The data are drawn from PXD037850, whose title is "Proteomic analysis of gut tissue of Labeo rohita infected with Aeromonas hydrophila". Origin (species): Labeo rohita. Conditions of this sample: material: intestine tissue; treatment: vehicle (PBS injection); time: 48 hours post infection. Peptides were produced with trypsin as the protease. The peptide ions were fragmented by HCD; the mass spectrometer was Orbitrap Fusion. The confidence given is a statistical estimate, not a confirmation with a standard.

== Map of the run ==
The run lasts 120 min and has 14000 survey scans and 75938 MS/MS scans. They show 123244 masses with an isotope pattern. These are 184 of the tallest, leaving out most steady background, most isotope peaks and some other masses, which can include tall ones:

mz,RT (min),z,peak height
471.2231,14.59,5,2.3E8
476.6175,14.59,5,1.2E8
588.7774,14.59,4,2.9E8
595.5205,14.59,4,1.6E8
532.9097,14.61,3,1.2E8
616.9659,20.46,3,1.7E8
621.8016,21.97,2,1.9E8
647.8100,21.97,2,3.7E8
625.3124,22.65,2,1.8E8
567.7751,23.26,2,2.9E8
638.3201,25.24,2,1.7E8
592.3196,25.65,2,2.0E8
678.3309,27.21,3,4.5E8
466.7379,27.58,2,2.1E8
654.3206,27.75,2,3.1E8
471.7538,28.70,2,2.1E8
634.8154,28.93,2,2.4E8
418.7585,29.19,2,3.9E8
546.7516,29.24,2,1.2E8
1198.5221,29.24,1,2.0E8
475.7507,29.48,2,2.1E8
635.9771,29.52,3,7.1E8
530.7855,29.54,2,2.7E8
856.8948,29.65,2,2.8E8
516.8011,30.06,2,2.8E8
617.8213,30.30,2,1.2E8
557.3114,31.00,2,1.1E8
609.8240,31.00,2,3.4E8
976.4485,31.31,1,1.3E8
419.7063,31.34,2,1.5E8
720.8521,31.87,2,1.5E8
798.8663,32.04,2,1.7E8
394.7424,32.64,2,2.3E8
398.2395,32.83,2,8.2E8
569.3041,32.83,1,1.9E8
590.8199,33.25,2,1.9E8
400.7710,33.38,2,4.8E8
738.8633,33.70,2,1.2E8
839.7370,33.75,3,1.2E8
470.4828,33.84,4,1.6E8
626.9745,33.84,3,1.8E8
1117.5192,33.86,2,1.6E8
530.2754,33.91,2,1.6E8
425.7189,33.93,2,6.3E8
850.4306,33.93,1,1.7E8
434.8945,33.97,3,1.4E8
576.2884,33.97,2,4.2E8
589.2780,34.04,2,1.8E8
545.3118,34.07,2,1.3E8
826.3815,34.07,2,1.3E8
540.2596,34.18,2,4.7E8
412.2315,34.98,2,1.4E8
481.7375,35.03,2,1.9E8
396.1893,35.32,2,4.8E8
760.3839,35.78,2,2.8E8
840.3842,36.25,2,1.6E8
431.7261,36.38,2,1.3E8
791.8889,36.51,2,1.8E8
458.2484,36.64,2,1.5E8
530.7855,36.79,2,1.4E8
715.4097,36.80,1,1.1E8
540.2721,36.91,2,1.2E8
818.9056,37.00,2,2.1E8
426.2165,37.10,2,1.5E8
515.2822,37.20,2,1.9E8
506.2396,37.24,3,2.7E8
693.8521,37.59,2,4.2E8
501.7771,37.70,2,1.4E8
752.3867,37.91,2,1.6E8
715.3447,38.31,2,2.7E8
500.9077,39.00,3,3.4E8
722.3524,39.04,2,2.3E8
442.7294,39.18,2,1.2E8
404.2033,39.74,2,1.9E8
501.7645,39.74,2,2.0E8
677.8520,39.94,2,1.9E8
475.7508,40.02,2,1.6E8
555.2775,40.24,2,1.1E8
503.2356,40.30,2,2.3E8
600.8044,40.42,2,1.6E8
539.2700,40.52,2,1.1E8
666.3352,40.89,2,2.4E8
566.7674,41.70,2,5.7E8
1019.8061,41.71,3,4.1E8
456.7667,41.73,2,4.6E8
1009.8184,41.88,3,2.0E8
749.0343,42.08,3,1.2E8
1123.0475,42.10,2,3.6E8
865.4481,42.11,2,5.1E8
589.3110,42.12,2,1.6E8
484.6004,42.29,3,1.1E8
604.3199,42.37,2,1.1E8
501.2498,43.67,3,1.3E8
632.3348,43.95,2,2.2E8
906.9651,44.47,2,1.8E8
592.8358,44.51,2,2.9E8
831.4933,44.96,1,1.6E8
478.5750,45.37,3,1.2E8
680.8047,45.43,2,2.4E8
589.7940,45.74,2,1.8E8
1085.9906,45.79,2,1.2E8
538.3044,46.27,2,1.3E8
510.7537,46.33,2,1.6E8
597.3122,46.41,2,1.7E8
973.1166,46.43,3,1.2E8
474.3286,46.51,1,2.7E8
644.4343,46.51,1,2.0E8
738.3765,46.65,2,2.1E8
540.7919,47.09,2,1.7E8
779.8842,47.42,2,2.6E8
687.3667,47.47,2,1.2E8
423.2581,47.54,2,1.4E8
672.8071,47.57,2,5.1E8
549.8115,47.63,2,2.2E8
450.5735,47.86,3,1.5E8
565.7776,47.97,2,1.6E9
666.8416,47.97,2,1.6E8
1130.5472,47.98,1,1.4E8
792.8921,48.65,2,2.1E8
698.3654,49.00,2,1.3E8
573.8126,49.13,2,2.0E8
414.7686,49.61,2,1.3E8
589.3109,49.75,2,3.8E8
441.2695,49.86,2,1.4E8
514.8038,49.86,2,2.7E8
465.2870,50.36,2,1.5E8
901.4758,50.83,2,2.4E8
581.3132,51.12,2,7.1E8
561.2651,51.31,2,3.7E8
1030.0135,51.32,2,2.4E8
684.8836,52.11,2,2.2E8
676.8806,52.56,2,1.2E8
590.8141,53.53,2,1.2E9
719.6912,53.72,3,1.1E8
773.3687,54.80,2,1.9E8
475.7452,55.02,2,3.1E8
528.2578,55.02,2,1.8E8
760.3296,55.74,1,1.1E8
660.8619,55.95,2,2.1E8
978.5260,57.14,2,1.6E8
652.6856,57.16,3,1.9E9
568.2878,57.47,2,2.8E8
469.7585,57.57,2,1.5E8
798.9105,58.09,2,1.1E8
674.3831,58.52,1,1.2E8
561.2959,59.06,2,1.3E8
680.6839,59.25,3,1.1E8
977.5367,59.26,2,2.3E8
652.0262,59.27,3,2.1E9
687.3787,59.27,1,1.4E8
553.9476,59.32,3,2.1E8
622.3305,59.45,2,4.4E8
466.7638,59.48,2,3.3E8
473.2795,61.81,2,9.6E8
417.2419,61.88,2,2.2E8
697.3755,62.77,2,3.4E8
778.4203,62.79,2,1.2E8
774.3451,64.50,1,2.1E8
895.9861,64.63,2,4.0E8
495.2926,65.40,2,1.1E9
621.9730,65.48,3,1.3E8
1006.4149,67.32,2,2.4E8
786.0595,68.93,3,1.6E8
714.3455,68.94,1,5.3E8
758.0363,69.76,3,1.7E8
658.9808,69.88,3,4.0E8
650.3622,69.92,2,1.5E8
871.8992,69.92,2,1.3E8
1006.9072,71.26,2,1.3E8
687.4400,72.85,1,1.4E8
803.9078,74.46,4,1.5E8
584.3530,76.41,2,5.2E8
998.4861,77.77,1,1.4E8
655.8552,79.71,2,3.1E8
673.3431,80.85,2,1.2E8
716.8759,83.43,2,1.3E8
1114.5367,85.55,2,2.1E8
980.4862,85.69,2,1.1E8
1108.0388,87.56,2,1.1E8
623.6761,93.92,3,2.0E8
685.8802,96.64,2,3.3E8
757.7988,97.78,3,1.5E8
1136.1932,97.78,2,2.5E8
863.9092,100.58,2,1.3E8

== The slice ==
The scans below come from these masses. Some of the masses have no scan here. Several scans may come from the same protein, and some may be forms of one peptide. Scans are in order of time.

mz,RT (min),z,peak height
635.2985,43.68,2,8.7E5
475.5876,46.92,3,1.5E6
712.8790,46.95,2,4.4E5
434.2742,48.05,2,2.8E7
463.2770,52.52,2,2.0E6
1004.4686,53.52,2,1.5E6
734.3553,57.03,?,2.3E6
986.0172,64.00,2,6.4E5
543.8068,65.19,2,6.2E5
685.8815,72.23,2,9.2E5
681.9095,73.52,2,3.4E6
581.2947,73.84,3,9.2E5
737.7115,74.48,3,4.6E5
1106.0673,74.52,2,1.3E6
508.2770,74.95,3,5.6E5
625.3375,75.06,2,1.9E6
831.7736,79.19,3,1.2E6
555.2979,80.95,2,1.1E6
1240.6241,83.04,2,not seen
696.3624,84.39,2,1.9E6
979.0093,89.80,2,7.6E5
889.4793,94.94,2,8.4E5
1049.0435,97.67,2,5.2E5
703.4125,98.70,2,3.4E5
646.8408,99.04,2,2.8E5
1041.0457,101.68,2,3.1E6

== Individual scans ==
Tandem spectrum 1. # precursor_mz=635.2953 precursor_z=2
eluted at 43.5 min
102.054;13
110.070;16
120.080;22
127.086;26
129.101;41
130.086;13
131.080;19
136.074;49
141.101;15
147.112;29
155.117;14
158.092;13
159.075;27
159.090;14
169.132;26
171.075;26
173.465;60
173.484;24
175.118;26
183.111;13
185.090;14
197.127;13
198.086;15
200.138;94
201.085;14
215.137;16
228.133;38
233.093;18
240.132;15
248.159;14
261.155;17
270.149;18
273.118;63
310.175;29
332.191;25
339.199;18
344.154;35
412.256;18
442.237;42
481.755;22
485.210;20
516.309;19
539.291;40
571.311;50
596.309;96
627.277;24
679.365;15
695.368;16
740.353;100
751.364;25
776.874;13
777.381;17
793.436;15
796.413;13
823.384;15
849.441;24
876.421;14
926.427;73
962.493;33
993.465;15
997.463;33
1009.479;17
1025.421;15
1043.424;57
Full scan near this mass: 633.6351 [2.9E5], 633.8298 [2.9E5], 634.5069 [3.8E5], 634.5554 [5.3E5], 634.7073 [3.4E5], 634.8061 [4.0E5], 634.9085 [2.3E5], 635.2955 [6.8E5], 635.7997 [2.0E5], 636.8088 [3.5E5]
Identified fragments: imm F 120.080 | y1-H2O 129.101 | y1-NH3 130.086 | a2 131.080 | y1 147.112 | b2 159.075 | imm W 159.090 | y2 248.159 | b3 273.118 | b4 344.154 | y7 740.353 | y8 926.427 | y9 997.463
Best candidate: TGNAWGSSNFTK 0.99

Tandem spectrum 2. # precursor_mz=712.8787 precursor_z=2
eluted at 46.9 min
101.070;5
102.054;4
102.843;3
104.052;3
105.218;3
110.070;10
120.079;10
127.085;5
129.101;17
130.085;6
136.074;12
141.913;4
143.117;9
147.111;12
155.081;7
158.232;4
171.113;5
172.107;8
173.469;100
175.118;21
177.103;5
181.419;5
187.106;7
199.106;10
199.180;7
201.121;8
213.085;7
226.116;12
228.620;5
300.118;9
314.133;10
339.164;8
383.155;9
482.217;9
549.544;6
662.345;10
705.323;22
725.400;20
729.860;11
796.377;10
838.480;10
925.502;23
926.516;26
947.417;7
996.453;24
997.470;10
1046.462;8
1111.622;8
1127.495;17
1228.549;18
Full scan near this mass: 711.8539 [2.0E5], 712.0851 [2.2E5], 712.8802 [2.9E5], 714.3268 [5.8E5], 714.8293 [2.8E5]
Identified fragments: imm H 110.070 | a2 171.113 | y1 175.118 | b2 199.106 | int. PDS 300.118 | b3 314.133 | b4-H2O 383.155 | b5-H2O 482.217 | y12(2+) 662.345 | y6 725.400 | y7 838.480 | y8 925.502 | y10 1111.622
Best candidate: TPDSVSISIVNHR 0.99

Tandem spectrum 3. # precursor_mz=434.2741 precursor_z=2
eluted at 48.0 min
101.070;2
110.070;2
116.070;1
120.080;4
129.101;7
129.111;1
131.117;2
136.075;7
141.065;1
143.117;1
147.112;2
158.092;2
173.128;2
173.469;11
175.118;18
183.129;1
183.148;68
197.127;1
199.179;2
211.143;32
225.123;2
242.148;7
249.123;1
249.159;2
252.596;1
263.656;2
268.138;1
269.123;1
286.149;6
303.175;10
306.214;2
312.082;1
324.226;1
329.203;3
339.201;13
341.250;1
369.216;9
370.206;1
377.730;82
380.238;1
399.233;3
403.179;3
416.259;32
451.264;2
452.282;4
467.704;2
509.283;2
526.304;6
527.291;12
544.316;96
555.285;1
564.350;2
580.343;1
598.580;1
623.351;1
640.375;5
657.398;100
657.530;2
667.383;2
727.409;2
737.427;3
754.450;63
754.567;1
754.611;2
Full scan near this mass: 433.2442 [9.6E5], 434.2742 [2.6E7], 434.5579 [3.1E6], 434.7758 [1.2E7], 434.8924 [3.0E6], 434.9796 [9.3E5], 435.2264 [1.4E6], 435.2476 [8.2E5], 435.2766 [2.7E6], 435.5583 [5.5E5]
Identified fragments: imm Q 101.070 | imm R 129.111 | y1-NH3 158.092 | y1 175.118 | a2 183.148 | b2 211.143 | int. LQ 242.148 | y2-NH3 286.149 | y2 303.175 | b3-H2O 306.214 | b3 324.226 | y5(2+) 329.203 | int. PLQ 339.201 | y6-NH3(2+) 369.216 | int. QLQ 370.206 | y6(2+) 377.730 | y3-NH3 399.233 | y3 416.259 | b4 452.282 | y4-H2O 526.304 | y4-NH3 527.291 | y4 544.316 | int. PLQLQ 580.343 | y5-NH3 640.375 | y5 657.398 | y6-NH3 737.427 | y6 754.450
Best candidate: LPLQLQR 0.99

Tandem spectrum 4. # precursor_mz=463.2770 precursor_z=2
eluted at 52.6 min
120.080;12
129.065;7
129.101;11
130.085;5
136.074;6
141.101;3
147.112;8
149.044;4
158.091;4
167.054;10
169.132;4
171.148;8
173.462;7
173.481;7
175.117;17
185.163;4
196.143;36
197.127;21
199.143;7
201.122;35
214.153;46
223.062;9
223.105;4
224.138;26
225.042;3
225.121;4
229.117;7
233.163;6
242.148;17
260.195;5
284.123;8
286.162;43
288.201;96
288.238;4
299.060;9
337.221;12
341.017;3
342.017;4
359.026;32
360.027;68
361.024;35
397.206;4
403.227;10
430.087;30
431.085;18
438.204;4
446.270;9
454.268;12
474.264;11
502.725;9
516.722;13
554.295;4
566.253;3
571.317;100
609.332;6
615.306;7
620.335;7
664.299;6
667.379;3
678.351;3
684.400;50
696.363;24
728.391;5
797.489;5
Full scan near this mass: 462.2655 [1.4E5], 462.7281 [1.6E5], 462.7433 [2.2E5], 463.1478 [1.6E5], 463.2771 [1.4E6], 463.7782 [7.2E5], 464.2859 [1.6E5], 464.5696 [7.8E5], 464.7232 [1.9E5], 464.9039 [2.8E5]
Identified fragments: y1-NH3 158.091 | y1 175.117 | int. DL-CO 201.122 | a2 214.153 | b2-H2O 224.138 | b2-NH3 225.121 | int. DL 229.117 | b2 242.148 | int. PAD 284.123 | y5(2+) 286.162 | y2 288.201 | b3-H2O 337.221 | int. LPAD 397.206 | y3 403.227 | p-H2O(2+) 454.268 | y4 474.264 | y5-NH3 554.295 | y5 571.317 | b6-H2O 620.335 | y6-NH3 667.379 | y6 684.400 | y7 797.489
Best candidate: QILPADLR 0.99

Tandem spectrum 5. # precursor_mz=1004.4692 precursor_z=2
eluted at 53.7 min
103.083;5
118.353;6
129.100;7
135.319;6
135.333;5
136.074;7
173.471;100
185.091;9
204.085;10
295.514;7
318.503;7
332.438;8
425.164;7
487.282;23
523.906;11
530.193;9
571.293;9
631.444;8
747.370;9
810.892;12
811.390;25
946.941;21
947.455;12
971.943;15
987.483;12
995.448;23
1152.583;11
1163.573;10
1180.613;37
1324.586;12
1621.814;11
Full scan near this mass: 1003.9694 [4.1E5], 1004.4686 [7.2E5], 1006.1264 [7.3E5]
Identified fragments: none made
Best candidate: no reliable match

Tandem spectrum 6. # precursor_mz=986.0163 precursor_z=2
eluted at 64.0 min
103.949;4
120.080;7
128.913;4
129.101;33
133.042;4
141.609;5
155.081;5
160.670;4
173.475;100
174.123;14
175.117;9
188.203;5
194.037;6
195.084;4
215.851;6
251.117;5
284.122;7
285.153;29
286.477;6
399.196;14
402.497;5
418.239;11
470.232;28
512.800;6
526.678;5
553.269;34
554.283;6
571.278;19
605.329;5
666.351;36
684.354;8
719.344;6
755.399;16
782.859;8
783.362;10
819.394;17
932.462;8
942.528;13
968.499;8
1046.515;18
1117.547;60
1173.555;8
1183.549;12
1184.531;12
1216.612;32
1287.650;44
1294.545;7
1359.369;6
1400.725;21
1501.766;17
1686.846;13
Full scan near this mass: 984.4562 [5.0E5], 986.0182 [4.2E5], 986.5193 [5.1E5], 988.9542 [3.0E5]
Identified fragments: a1 129.101 | y1 175.117 | b2 285.153 | b3 399.196 | y4 418.239 | b4 470.232 | b5-H2O 553.269 | b5 571.278 | b6-H2O 666.351 | b6 684.354 | b7 755.399 | y8 819.394 | y9 932.462 | y10 1046.515 | y11 1117.547 | y12 1216.612 | y13 1287.650 | y14 1400.725 | y15 1501.766 | y17 1686.846
Best candidate: (cam)-VQNATLAVANITNADAATR 0.75

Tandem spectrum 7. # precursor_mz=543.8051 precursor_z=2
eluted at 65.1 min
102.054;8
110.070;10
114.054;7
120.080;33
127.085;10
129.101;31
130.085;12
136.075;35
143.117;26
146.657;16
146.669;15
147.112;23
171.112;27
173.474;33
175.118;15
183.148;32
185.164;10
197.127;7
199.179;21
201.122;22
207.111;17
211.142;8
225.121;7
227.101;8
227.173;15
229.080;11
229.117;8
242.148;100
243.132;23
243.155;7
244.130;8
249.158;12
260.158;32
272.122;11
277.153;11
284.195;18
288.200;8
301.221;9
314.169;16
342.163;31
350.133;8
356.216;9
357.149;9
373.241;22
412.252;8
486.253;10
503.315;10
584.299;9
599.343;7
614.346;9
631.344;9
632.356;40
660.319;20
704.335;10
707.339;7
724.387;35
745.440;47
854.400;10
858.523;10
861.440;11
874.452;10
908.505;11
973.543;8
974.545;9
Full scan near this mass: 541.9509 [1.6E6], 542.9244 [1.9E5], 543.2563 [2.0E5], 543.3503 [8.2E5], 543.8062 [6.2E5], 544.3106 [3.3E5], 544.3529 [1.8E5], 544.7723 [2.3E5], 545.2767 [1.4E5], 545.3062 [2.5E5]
Identified fragments: imm E 102.054 | b1 114.054 | y1-H2O 129.101 | y1-NH3 130.085 | y1 147.112 | b2 229.080 | y4-H2O(2+) 243.155 | a3 314.169 | b3 342.163 | int. LIE 356.216 | int. IEDK 486.253 | y4 503.315 | y5-H2O 614.346 | y5 632.356 | y6 745.440 | y7 858.523 | y8 973.543 | y8+i 974.545
Best candidate: (ac)-ADLIEDKIK 0.99

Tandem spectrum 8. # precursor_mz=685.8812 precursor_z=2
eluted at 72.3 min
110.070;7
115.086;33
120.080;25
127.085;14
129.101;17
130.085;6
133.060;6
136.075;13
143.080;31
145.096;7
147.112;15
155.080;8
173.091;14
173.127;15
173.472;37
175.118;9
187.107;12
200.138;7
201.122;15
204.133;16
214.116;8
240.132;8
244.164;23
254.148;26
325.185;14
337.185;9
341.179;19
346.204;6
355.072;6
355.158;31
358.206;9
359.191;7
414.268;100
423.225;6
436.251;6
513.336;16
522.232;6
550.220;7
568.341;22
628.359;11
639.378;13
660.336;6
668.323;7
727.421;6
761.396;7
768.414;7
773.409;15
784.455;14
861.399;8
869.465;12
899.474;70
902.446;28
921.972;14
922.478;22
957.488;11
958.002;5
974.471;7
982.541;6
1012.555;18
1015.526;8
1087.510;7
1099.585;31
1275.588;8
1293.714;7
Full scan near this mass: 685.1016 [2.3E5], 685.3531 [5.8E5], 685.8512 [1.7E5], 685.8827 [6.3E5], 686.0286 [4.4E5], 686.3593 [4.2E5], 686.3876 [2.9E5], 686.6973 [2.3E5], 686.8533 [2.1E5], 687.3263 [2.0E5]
Identified fragments: y1-H2O 129.101 | y1-NH3 130.085 | a2 145.096 | y1 147.112 | b2-H2O 155.080 | b2 173.091 | int. TV-CO 173.127 | y2-NH3 187.107 | int. TV 201.122 | y2 204.133 | a3 244.164 | b3-H2O 254.148 | b4-H2O 341.179 | b4 359.191 | y4 414.268 | y5 513.336 | y6 628.359 | y7 727.421 | y8 784.455 | y9 899.474 | b10 957.488 | y10 1012.555 | y11 1099.585
Best candidate: ATVSLN(deam)GVDVPLGK 0.99

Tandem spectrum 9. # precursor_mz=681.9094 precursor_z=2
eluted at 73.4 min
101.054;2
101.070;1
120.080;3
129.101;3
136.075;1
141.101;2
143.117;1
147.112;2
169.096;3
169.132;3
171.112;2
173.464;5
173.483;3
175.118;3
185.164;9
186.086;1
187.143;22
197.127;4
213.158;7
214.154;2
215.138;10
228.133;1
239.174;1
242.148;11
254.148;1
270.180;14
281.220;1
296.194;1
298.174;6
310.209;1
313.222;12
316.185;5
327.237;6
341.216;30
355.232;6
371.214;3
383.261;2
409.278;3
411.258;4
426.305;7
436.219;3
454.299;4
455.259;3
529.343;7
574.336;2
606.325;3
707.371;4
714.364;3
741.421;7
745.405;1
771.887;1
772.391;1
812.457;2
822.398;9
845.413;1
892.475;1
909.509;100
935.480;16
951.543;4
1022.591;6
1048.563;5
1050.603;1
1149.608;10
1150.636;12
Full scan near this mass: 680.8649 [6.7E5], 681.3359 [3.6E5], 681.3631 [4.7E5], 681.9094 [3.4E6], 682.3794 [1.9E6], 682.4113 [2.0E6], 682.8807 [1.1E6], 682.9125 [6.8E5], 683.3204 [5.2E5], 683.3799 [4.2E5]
Identified fragments: imm Q 101.070 | int. PA-CO 141.101 | int. LG-CO 143.117 | int. PA 169.096 | int. LG 171.112 | y1 175.118 | a2 185.164 | b2 213.158 | int. IQ-CO 214.154 | int. IQ 242.148 | b3 270.180 | a4 313.222 | b4 341.216 | int. LIQ 355.232 | y6(2+) 371.214 | a5 426.305 | b5 454.299 | y8(2+) 455.259 | y4 529.343 | y6 741.421 | y7 812.457 | y8-NH3 892.475 | y8 909.509 | y9 1022.591
Best candidate: VLGAIPAPDLIQR 0.99
Likely also present: TLTIIDTGIGMTK (2+, m/z 682.38): y1 147.112 | b2 215.138 | b3 316.185 | y4 436.219 | y6 606.325 | y7 707.371 | y8 822.398 | y9 935.480 | y10 1048.563 | y11 1149.608

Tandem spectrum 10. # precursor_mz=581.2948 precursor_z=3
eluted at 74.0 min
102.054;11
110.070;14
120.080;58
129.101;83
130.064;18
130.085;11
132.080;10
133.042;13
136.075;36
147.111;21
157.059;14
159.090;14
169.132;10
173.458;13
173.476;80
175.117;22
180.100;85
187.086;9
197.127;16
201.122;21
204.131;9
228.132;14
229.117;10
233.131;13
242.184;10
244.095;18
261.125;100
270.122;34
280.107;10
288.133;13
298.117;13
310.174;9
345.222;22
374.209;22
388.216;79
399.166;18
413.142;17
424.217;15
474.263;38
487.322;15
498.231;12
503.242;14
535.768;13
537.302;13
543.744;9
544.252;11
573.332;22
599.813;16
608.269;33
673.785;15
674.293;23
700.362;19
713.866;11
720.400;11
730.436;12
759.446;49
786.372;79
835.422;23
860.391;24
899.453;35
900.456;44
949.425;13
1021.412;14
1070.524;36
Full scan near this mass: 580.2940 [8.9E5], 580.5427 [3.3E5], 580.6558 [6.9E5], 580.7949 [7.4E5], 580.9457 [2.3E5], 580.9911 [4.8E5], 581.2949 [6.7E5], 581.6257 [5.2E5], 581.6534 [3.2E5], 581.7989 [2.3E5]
Identified fragments: a1 102.054 | y1-H2O 129.101 | y1-NH3 130.085 | imm C(cam) 133.042 | imm Y 136.075 | y1 147.111 | imm W 159.090 | a2 288.133 | b2-H2O 298.117 | y2 310.174 | b3-H2O 413.142 | y3 424.217 | y8(2+) 535.768 | y4 537.302 | y9(2+) 599.813 | y5 700.362 | y11(2+) 713.866 | y6 860.391 | y8 1070.524
Best candidate: EWDIKPIC(cam)YINYK 0.99
Likely also present: IM(ox)LPWDPSGK (2+, m/z 580.30): y2 204.131 | b2 261.125 | b3 374.209 | y4 388.216 | y5 503.242 | y7 786.372 | y8 899.453

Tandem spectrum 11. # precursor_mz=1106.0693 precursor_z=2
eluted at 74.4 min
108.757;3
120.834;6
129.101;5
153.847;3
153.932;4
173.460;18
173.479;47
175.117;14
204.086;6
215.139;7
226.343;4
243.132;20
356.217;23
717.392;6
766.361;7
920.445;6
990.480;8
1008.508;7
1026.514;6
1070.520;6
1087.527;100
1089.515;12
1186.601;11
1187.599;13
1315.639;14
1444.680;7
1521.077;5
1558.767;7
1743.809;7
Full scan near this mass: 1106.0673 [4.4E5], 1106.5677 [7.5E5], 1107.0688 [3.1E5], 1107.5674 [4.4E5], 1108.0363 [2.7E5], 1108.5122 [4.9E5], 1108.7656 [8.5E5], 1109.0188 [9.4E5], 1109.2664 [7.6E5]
Identified fragments: y1 175.117 | a2 215.139 | b2 243.132 | b3 356.217 | y6 717.392 | y9 990.480 | b9-NH3 1008.508 | y10-NH3 1070.520 | y10 1087.527 | y11 1186.601 | y11+i 1187.599 | y12 1315.639
Best candidate: ELLIANNQEVPSGESNILDR 0.90

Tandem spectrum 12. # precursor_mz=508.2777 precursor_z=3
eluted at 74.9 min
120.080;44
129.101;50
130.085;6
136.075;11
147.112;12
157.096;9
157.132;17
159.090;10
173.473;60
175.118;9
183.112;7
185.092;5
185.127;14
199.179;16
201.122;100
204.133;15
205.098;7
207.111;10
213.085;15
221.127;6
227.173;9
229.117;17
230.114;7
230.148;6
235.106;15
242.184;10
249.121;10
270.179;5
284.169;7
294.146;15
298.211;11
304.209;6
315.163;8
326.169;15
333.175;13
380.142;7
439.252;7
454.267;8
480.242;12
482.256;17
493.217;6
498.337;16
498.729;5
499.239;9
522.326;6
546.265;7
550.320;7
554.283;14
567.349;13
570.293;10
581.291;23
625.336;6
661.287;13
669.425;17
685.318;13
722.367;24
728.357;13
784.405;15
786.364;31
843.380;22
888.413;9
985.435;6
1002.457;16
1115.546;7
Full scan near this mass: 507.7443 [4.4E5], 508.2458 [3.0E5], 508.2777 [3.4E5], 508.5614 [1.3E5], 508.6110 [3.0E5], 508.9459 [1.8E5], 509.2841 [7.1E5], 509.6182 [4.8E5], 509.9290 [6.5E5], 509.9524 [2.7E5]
Identified fragments: imm F 120.080 | y1-H2O 129.101 | y1-NH3 130.085 | y1 147.112 | y2 204.133 | b2 242.184 | y3-H2O 315.163 | int. PDL 326.169 | y3 333.175 | int. PDLI 439.252 | b4 454.267 | y4 480.242 | b5-NH3 550.320 | int. PDLID 554.283 | b5 567.349 | y5 581.291 | y6 728.357 | y7 843.380
Best candidate: LKPDLIDFTFEGK 0.99

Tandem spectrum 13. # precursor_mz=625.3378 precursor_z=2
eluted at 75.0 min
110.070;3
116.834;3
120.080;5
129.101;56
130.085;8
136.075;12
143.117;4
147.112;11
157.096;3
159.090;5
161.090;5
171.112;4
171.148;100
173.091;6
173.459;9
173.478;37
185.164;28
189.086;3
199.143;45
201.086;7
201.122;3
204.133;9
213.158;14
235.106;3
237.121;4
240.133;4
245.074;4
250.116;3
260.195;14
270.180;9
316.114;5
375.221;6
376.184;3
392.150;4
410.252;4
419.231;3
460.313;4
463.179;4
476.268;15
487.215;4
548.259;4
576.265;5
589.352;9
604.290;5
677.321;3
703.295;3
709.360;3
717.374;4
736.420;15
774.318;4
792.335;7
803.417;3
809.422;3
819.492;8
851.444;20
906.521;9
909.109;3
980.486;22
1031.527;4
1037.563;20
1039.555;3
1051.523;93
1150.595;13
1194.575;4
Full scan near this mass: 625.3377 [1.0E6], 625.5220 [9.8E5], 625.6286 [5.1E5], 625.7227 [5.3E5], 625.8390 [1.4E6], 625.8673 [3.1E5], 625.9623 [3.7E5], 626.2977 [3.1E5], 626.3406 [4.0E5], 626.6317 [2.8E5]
Identified fragments: imm F 120.080 | y1-H2O 129.101 | y1-NH3 130.085 | int. VA-CO 143.117 | y1 147.112 | int. VA 171.112 | a2 171.148 | int. AE-CO 173.091 | b2 199.143 | int. AE 201.086 | int. ED 245.074 | y2 260.195 | b3 270.180 | int. AED 316.114 | y3 375.221 | int. DFL 376.184 | int. AEDF 463.179 | y4 476.268 | y5 589.352 | y6 736.420 | y7 851.444 | y8 980.486 | y9 1051.523 | y10 1150.595
Best candidate: VVAEDFLTDIK 0.99

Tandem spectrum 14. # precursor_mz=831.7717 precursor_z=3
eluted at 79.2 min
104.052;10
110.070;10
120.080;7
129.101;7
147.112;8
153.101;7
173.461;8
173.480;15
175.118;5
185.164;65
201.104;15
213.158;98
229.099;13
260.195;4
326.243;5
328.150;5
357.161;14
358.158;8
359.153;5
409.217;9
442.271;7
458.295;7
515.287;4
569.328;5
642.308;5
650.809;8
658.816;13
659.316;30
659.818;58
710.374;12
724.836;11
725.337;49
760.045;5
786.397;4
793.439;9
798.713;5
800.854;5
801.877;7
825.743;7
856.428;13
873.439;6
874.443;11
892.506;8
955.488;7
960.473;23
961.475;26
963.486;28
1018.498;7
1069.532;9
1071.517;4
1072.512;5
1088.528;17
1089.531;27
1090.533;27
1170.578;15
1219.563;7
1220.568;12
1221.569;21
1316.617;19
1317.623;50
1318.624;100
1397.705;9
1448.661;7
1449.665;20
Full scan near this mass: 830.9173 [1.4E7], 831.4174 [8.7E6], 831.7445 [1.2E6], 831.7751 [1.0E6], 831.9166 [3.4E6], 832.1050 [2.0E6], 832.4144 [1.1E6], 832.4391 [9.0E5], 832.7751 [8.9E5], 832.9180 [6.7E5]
Identified fragments: imm H 110.070 | y1-H2O 129.101 | y1 147.112 | a2 185.164 | b2 213.158 | y2 260.195 | b3 326.243 | int. PET 328.150 | b5 569.328 | int. PETTVN 642.308 | y7 856.428 | y8 955.488 | y18-NH3(2+) 1018.498 | y9 1069.532 | y10 1170.578 | y12 1397.705
Best candidate: VLLDQPETTVNITNVASDHWIK 0.90
Likely also present: IVMPMQSYSTISFR (2+, m/z 830.42): y1 175.118 | y3 409.217 | y6 710.374 | y7 873.439 | y8 960.473 | y9 1088.528 | y10 1219.563 | y11 1316.617

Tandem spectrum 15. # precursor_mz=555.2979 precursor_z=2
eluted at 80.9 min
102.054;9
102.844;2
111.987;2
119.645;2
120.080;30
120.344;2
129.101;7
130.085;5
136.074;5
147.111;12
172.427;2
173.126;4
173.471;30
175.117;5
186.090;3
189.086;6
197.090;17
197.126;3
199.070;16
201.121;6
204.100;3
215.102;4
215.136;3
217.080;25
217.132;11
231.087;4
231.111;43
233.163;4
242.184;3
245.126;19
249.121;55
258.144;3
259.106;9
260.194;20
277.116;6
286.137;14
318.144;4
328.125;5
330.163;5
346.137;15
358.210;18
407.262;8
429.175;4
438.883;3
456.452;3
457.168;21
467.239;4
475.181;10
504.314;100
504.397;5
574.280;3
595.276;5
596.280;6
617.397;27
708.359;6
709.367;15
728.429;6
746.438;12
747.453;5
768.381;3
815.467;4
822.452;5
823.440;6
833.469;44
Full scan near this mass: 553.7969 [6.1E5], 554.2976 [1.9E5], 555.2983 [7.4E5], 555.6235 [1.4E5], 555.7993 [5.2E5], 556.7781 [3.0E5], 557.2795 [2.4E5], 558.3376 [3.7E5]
Identified fragments: a1 102.054 | imm F 120.080 | y1-H2O 129.101 | y1-NH3 130.085 | y1 147.111 | int. SE-CO 189.086 | int. SE-H2O 199.070 | int. SE 217.080 | int. PF-CO 217.132 | y2-H2O 242.184 | int. PF 245.126 | a2 249.121 | b2-H2O 259.106 | y2 260.194 | b2 277.116 | int. SEI 330.163 | b3-H2O 346.137 | int. IPF 358.210 | y3 407.262 | b4-H2O 475.181 | y4 504.314 | y5 617.397 | y6-H2O 728.429 | y6 746.438 | y7-H2O 815.467 | y7 833.469
Best candidate: EFSEIPFLK 0.99

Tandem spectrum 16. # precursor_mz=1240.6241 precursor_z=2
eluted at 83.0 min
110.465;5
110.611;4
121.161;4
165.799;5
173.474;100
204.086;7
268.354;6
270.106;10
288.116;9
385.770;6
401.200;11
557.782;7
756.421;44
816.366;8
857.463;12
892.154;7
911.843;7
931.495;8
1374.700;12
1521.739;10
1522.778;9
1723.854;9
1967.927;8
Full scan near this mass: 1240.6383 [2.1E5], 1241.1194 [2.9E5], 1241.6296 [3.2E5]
Identified fragments: b3-H2O 270.106 | b3 288.116 | b4 401.200 | y7 756.421 | y8 857.463 | y13 1374.700 | y16 1723.854
Best candidate: GETLLDQTTFTDTSITPVNEVAK 0.90

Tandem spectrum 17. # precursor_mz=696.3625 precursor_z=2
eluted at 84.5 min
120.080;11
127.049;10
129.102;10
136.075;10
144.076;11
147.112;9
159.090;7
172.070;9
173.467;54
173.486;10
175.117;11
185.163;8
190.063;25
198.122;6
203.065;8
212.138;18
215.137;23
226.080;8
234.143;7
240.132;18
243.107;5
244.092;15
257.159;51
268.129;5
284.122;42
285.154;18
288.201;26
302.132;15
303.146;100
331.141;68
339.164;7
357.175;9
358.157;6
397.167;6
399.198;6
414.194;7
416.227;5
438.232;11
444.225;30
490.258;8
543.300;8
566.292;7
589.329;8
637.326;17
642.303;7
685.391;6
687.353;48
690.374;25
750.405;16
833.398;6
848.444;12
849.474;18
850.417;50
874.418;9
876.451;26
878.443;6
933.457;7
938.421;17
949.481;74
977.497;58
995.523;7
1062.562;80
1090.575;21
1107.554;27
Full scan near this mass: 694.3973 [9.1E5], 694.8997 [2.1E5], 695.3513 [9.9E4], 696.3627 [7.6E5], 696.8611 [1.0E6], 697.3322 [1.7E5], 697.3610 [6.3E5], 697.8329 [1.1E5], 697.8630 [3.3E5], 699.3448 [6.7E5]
Identified fragments: imm W 159.090 | y1 175.117 | b2 203.065 | b3-H2O 284.122 | y2 288.201 | b3 302.132 | y4 490.258 | y5 589.329 | p-H2O(2+) 687.353 | y6 690.374 | y7 876.451 | y8 977.497 | y9 1090.575
Best candidate: DSVITWTVSDLR 0.99

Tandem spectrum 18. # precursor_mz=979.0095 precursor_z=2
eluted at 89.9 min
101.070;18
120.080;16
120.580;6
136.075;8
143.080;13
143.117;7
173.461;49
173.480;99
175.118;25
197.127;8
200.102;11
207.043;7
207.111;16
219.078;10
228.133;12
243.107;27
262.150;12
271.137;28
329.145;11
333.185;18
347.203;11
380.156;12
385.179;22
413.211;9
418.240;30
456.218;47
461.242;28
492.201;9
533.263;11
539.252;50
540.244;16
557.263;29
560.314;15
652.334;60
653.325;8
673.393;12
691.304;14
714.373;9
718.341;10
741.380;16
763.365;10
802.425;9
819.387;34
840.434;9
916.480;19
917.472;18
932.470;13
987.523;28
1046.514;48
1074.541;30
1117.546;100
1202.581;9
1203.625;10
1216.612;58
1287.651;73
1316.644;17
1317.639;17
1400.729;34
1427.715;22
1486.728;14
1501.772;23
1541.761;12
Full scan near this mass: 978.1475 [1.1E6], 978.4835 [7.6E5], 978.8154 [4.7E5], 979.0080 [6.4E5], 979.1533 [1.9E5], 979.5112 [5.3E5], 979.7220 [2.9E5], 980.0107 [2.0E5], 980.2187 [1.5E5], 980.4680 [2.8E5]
Identified fragments: imm Q 101.070 | b1 143.080 | y1 175.118 | int. NI 228.133 | int. QN 243.107 | b2 271.137 | y3 347.203 | b3 385.179 | y4 418.240 | b4 456.218 | y5 533.263 | b5-H2O 539.252 | b5 557.263 | b6-H2O 652.334 | b6-NH3 653.325 | y7 718.341 | b7 741.380 | y8 819.387 | y9 932.470 | y10 1046.514 | y11 1117.546 | y12 1216.612 | y13 1287.651 | y14 1400.729 | y15 1501.772
Best candidate: (carb)-VQNATLAVANITNADAATR 0.90

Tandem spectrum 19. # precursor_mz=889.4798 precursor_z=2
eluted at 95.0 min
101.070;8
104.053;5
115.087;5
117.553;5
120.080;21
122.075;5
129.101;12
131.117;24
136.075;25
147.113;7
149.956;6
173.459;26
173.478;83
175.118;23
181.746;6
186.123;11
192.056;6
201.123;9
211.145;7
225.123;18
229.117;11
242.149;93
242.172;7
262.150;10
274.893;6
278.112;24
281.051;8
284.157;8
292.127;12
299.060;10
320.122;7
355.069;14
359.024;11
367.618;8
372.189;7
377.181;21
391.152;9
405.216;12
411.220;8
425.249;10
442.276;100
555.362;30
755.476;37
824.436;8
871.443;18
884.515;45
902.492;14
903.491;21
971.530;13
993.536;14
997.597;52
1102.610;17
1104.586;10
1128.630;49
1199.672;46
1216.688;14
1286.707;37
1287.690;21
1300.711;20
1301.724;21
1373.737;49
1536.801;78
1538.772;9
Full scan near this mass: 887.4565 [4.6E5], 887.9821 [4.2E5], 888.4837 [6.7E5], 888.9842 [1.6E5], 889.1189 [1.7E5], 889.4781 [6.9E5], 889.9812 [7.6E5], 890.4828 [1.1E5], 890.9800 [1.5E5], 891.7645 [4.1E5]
Identified fragments: imm Q 101.070 | imm M 104.053 | imm Y 136.075 | y1 175.118 | int. SL 201.123 | int. LP 211.145 | b2-NH3 225.123 | b2 242.149 | int. QY 292.127 | b3 405.216 | y4-NH3 425.249 | y4 442.276 | y5 555.362 | y7 755.476 | y8 884.515 | y9 997.597 | y10 1128.630 | y11 1199.672 | y12 1286.707 | y13 1373.737 | y14 1536.801
Best candidate: IQYSSAMLESLLPGIR 0.99

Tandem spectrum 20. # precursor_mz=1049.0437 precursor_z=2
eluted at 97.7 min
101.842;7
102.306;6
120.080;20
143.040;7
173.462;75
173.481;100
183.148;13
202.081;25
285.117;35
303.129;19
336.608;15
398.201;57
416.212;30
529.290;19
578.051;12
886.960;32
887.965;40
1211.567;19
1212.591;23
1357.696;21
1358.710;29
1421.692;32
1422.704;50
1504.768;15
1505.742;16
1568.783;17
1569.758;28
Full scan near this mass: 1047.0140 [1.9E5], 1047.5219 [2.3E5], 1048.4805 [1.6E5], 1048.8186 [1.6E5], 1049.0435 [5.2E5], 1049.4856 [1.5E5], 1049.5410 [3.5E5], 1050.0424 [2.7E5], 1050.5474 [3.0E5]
Identified fragments: imm F 120.080 | b2 202.081 | b3-H2O 285.117 | b3 303.129 | b4-H2O 398.201 | b4 416.212 | b5 529.290 | y10 1211.567 | y12 1421.692 | y12+i 1422.704 | y13-CH4SO 1504.768 | y13 1568.783
Best candidate: NSTIIFPLPIDMM(ox)QSFVK 0.50 / NSTIIFPLPIDM(ox)MQSFVK 0.40

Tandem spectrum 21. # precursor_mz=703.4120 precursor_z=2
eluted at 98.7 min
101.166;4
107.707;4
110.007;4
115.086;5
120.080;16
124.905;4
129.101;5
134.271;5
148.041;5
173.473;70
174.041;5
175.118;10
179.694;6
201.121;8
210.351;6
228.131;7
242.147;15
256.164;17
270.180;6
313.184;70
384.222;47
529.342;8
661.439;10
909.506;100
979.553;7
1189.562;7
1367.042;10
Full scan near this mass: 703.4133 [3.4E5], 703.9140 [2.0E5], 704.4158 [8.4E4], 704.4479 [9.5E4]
Compared with scan 9, the neutral mass is about 43.01 Da heavier. Shared peaks include scan 9's y1, y4 and y8. Moved by the same mass: that scan's b2 to 256.164, b3 to 313.184, b4 to 384.222.
Identified fragments: a1 115.086 | y1 175.118 | int. IQ 242.147 | b2 256.164 | b3 313.184 | b4 384.222 | y4 529.342 | y8 909.506
Best candidate: (carb)-VLGAIPAPDLIQR 0.90

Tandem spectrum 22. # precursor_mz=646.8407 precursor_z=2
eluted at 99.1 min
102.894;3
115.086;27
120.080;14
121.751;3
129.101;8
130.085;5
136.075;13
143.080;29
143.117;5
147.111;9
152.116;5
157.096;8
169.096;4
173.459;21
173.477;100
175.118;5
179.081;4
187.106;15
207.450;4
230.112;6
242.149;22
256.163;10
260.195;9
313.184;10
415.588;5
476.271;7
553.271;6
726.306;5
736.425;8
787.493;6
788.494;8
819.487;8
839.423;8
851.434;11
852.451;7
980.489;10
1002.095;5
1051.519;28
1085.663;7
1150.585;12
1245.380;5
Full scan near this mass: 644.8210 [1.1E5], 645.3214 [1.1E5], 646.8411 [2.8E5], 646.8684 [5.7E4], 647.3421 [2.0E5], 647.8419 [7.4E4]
Compared with scan 13, this peptide measures about 43.01 Da heavier. Shared peaks include that scan's y1, y2, y4, y6, y7, y8, y9 and y10. Moved by the same mass: that scan's b2 to 242.149, b3 to 313.184.
Identified fragments: a1 115.086 | imm F 120.080 | y1-H2O 129.101 | y1-NH3 130.085 | b1 143.080 | y1 147.111 | b2 242.149 | y2 260.195 | b3 313.184 | y4 476.271 | y6 736.425 | y7 851.434 | y8 980.489 | y9 1051.519 | y10 1150.585
Best candidate: (carb)-VVAEDFLTDIK 0.85

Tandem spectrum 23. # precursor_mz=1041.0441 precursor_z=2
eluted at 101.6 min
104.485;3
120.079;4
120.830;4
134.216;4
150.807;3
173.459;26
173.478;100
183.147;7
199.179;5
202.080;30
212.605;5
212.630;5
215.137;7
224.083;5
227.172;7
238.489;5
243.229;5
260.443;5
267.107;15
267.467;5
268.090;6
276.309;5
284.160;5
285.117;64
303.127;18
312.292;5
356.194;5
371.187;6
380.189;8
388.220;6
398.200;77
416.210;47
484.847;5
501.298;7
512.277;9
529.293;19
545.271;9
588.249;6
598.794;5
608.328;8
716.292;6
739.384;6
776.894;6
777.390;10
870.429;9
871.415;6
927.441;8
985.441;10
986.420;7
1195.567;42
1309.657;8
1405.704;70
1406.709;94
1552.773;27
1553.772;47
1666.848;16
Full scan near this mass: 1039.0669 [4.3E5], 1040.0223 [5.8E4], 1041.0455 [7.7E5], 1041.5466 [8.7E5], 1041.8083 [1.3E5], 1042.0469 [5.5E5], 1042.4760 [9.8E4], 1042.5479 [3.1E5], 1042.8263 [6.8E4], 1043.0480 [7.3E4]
Identified fragments: imm F 120.079 | int. II-CO 199.179 | b2 202.080 | int. TI 215.137 | int. II 227.172 | b3-H2O 285.117 | b3 303.127 | b4-H2O 398.200 | b4 416.210 | a5 501.298 | b5 529.293 | int. PIDMM 588.249 | y5 608.328 | y6 739.384 | y13(2+) 776.894 | y13(2+)+i 777.390 | y8 985.441 | y10 1195.567 | y12 1405.704 | y12+i 1406.709 | y13 1552.773 | y13+i 1553.772
Best candidate: NSTIIFPLPIDMMQSFVK 0.99

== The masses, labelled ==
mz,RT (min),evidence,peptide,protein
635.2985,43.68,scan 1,TGNAWGSSNFTK,Poly [ADP-ribose] polymerase (A0A498LGP1)
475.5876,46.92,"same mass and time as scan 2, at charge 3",TPDSVSISIVNHR,Vascular cell adhesion protein 1 (A0ABQ8MTB4)
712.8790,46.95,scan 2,TPDSVSISIVNHR,Vascular cell adhesion protein 1 (A0ABQ8MTB4)
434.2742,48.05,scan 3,LPLQLQR,Erythrocyte band 7 integral membrane-like isoform X2 (A0A498NKN9)
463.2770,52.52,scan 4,QILPADLR,Large ribosomal subunit protein mL45 (A0A498N6J8)
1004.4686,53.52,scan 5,unassigned,-
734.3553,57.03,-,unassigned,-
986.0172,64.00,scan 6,(cam)-VQNATLAVANITNADAATR (uncertain),"Erythrocyte band 7 integral membrane-like isoform X2 (A0A498NKN9), if the peptide is right"
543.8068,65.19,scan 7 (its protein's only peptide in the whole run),(ac)-ADLIEDKIK,Cytochrome c oxidase subunit 6B1 (A0A498NBB5) (rests on one peptide)
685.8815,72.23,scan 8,ATVSLN(deam)GVDVPLGK,Poly [ADP-ribose] polymerase (A0A498LGP1)
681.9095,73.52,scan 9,VLGAIPAPDLIQR,Large ribosomal subunit protein mL45 (A0A498N6J8)
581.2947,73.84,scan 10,EWDIKPIC(cam)YINYK,Vascular cell adhesion protein 1 (A0ABQ8MTB4)
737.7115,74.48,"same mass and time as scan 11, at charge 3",ELLIANNQEVPSGESNILDR,Poly [ADP-ribose] polymerase (A0A498LGP1)
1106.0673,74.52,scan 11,ELLIANNQEVPSGESNILDR,Poly [ADP-ribose] polymerase (A0A498LGP1)
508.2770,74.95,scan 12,LKPDLIDFTFEGK,Large ribosomal subunit protein mL45 (A0A498N6J8)
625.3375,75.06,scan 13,VVAEDFLTDIK,Poly [ADP-ribose] polymerase (A0A498LGP1)
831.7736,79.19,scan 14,VLLDQPETTVNITNVASDHWIK,Large ribosomal subunit protein mL45 (A0A498N6J8)
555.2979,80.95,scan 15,EFSEIPFLK,Poly [ADP-ribose] polymerase (A0A498LGP1)
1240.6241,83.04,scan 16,GETLLDQTTFTDTSITPVNEVAK,Vascular cell adhesion protein 1 (A0ABQ8MTB4)
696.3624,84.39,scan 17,DSVITWTVSDLR,Vascular cell adhesion protein 1 (A0ABQ8MTB4)
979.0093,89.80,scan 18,(carb)-VQNATLAVANITNADAATR,Erythrocyte band 7 integral membrane-like isoform X2 (A0A498NKN9)
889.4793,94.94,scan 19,IQYSSAMLESLLPGIR,Large ribosomal subunit protein mL45 (A0A498N6J8)
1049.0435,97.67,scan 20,NSTIIFPLPIDMM(ox)QSFVK (site uncertain),Erythrocyte band 7 integral membrane-like isoform X2 (A0A498NKN9)
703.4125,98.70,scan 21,(carb)-VLGAIPAPDLIQR,Large ribosomal subunit protein mL45 (A0A498N6J8)
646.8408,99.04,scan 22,(carb)-VVAEDFLTDIK,Poly [ADP-ribose] polymerase (A0A498LGP1)
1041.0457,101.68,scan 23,NSTIIFPLPIDMMQSFVK,Erythrocyte band 7 integral membrane-like isoform X2 (A0A498NKN9)

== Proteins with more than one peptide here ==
- Scans 1, 8, 11, 13, 15 and 22: 5 peptides of Poly [ADP-ribose] polymerase (ROHU_035471, A0A498LGP1). These scans cover residues 54-73, 129-137, 253-263, 421-432 and 759-772 of its 830 residues.
- Scans 2, 10, 16 and 17: 4 peptides of Vascular cell adhesion protein 1 (H4Q32_009832, A0ABQ8MTB4). These scans cover residues 68-92, 110-122 and 153-175 of its 650 residues.
- Scans 3, 18, 20 and 23: 3 peptides of Erythrocyte band 7 integral membrane-like isoform X2 (ROHU_016234, A0A498NKN9). These scans cover residues 76-94, 126-132 and 191-208 of its 209 residues. Scan 6 may belong here too.
- Scans 4, 9, 12, 14, 19 and 21: 5 peptides of Large ribosomal subunit protein mL45 (ROHU_022143, A0A498N6J8). These scans cover residues 1246-1258, 1738-1759, 1770-1785, 1916-1923 and 1961-1973 of its 2342 residues.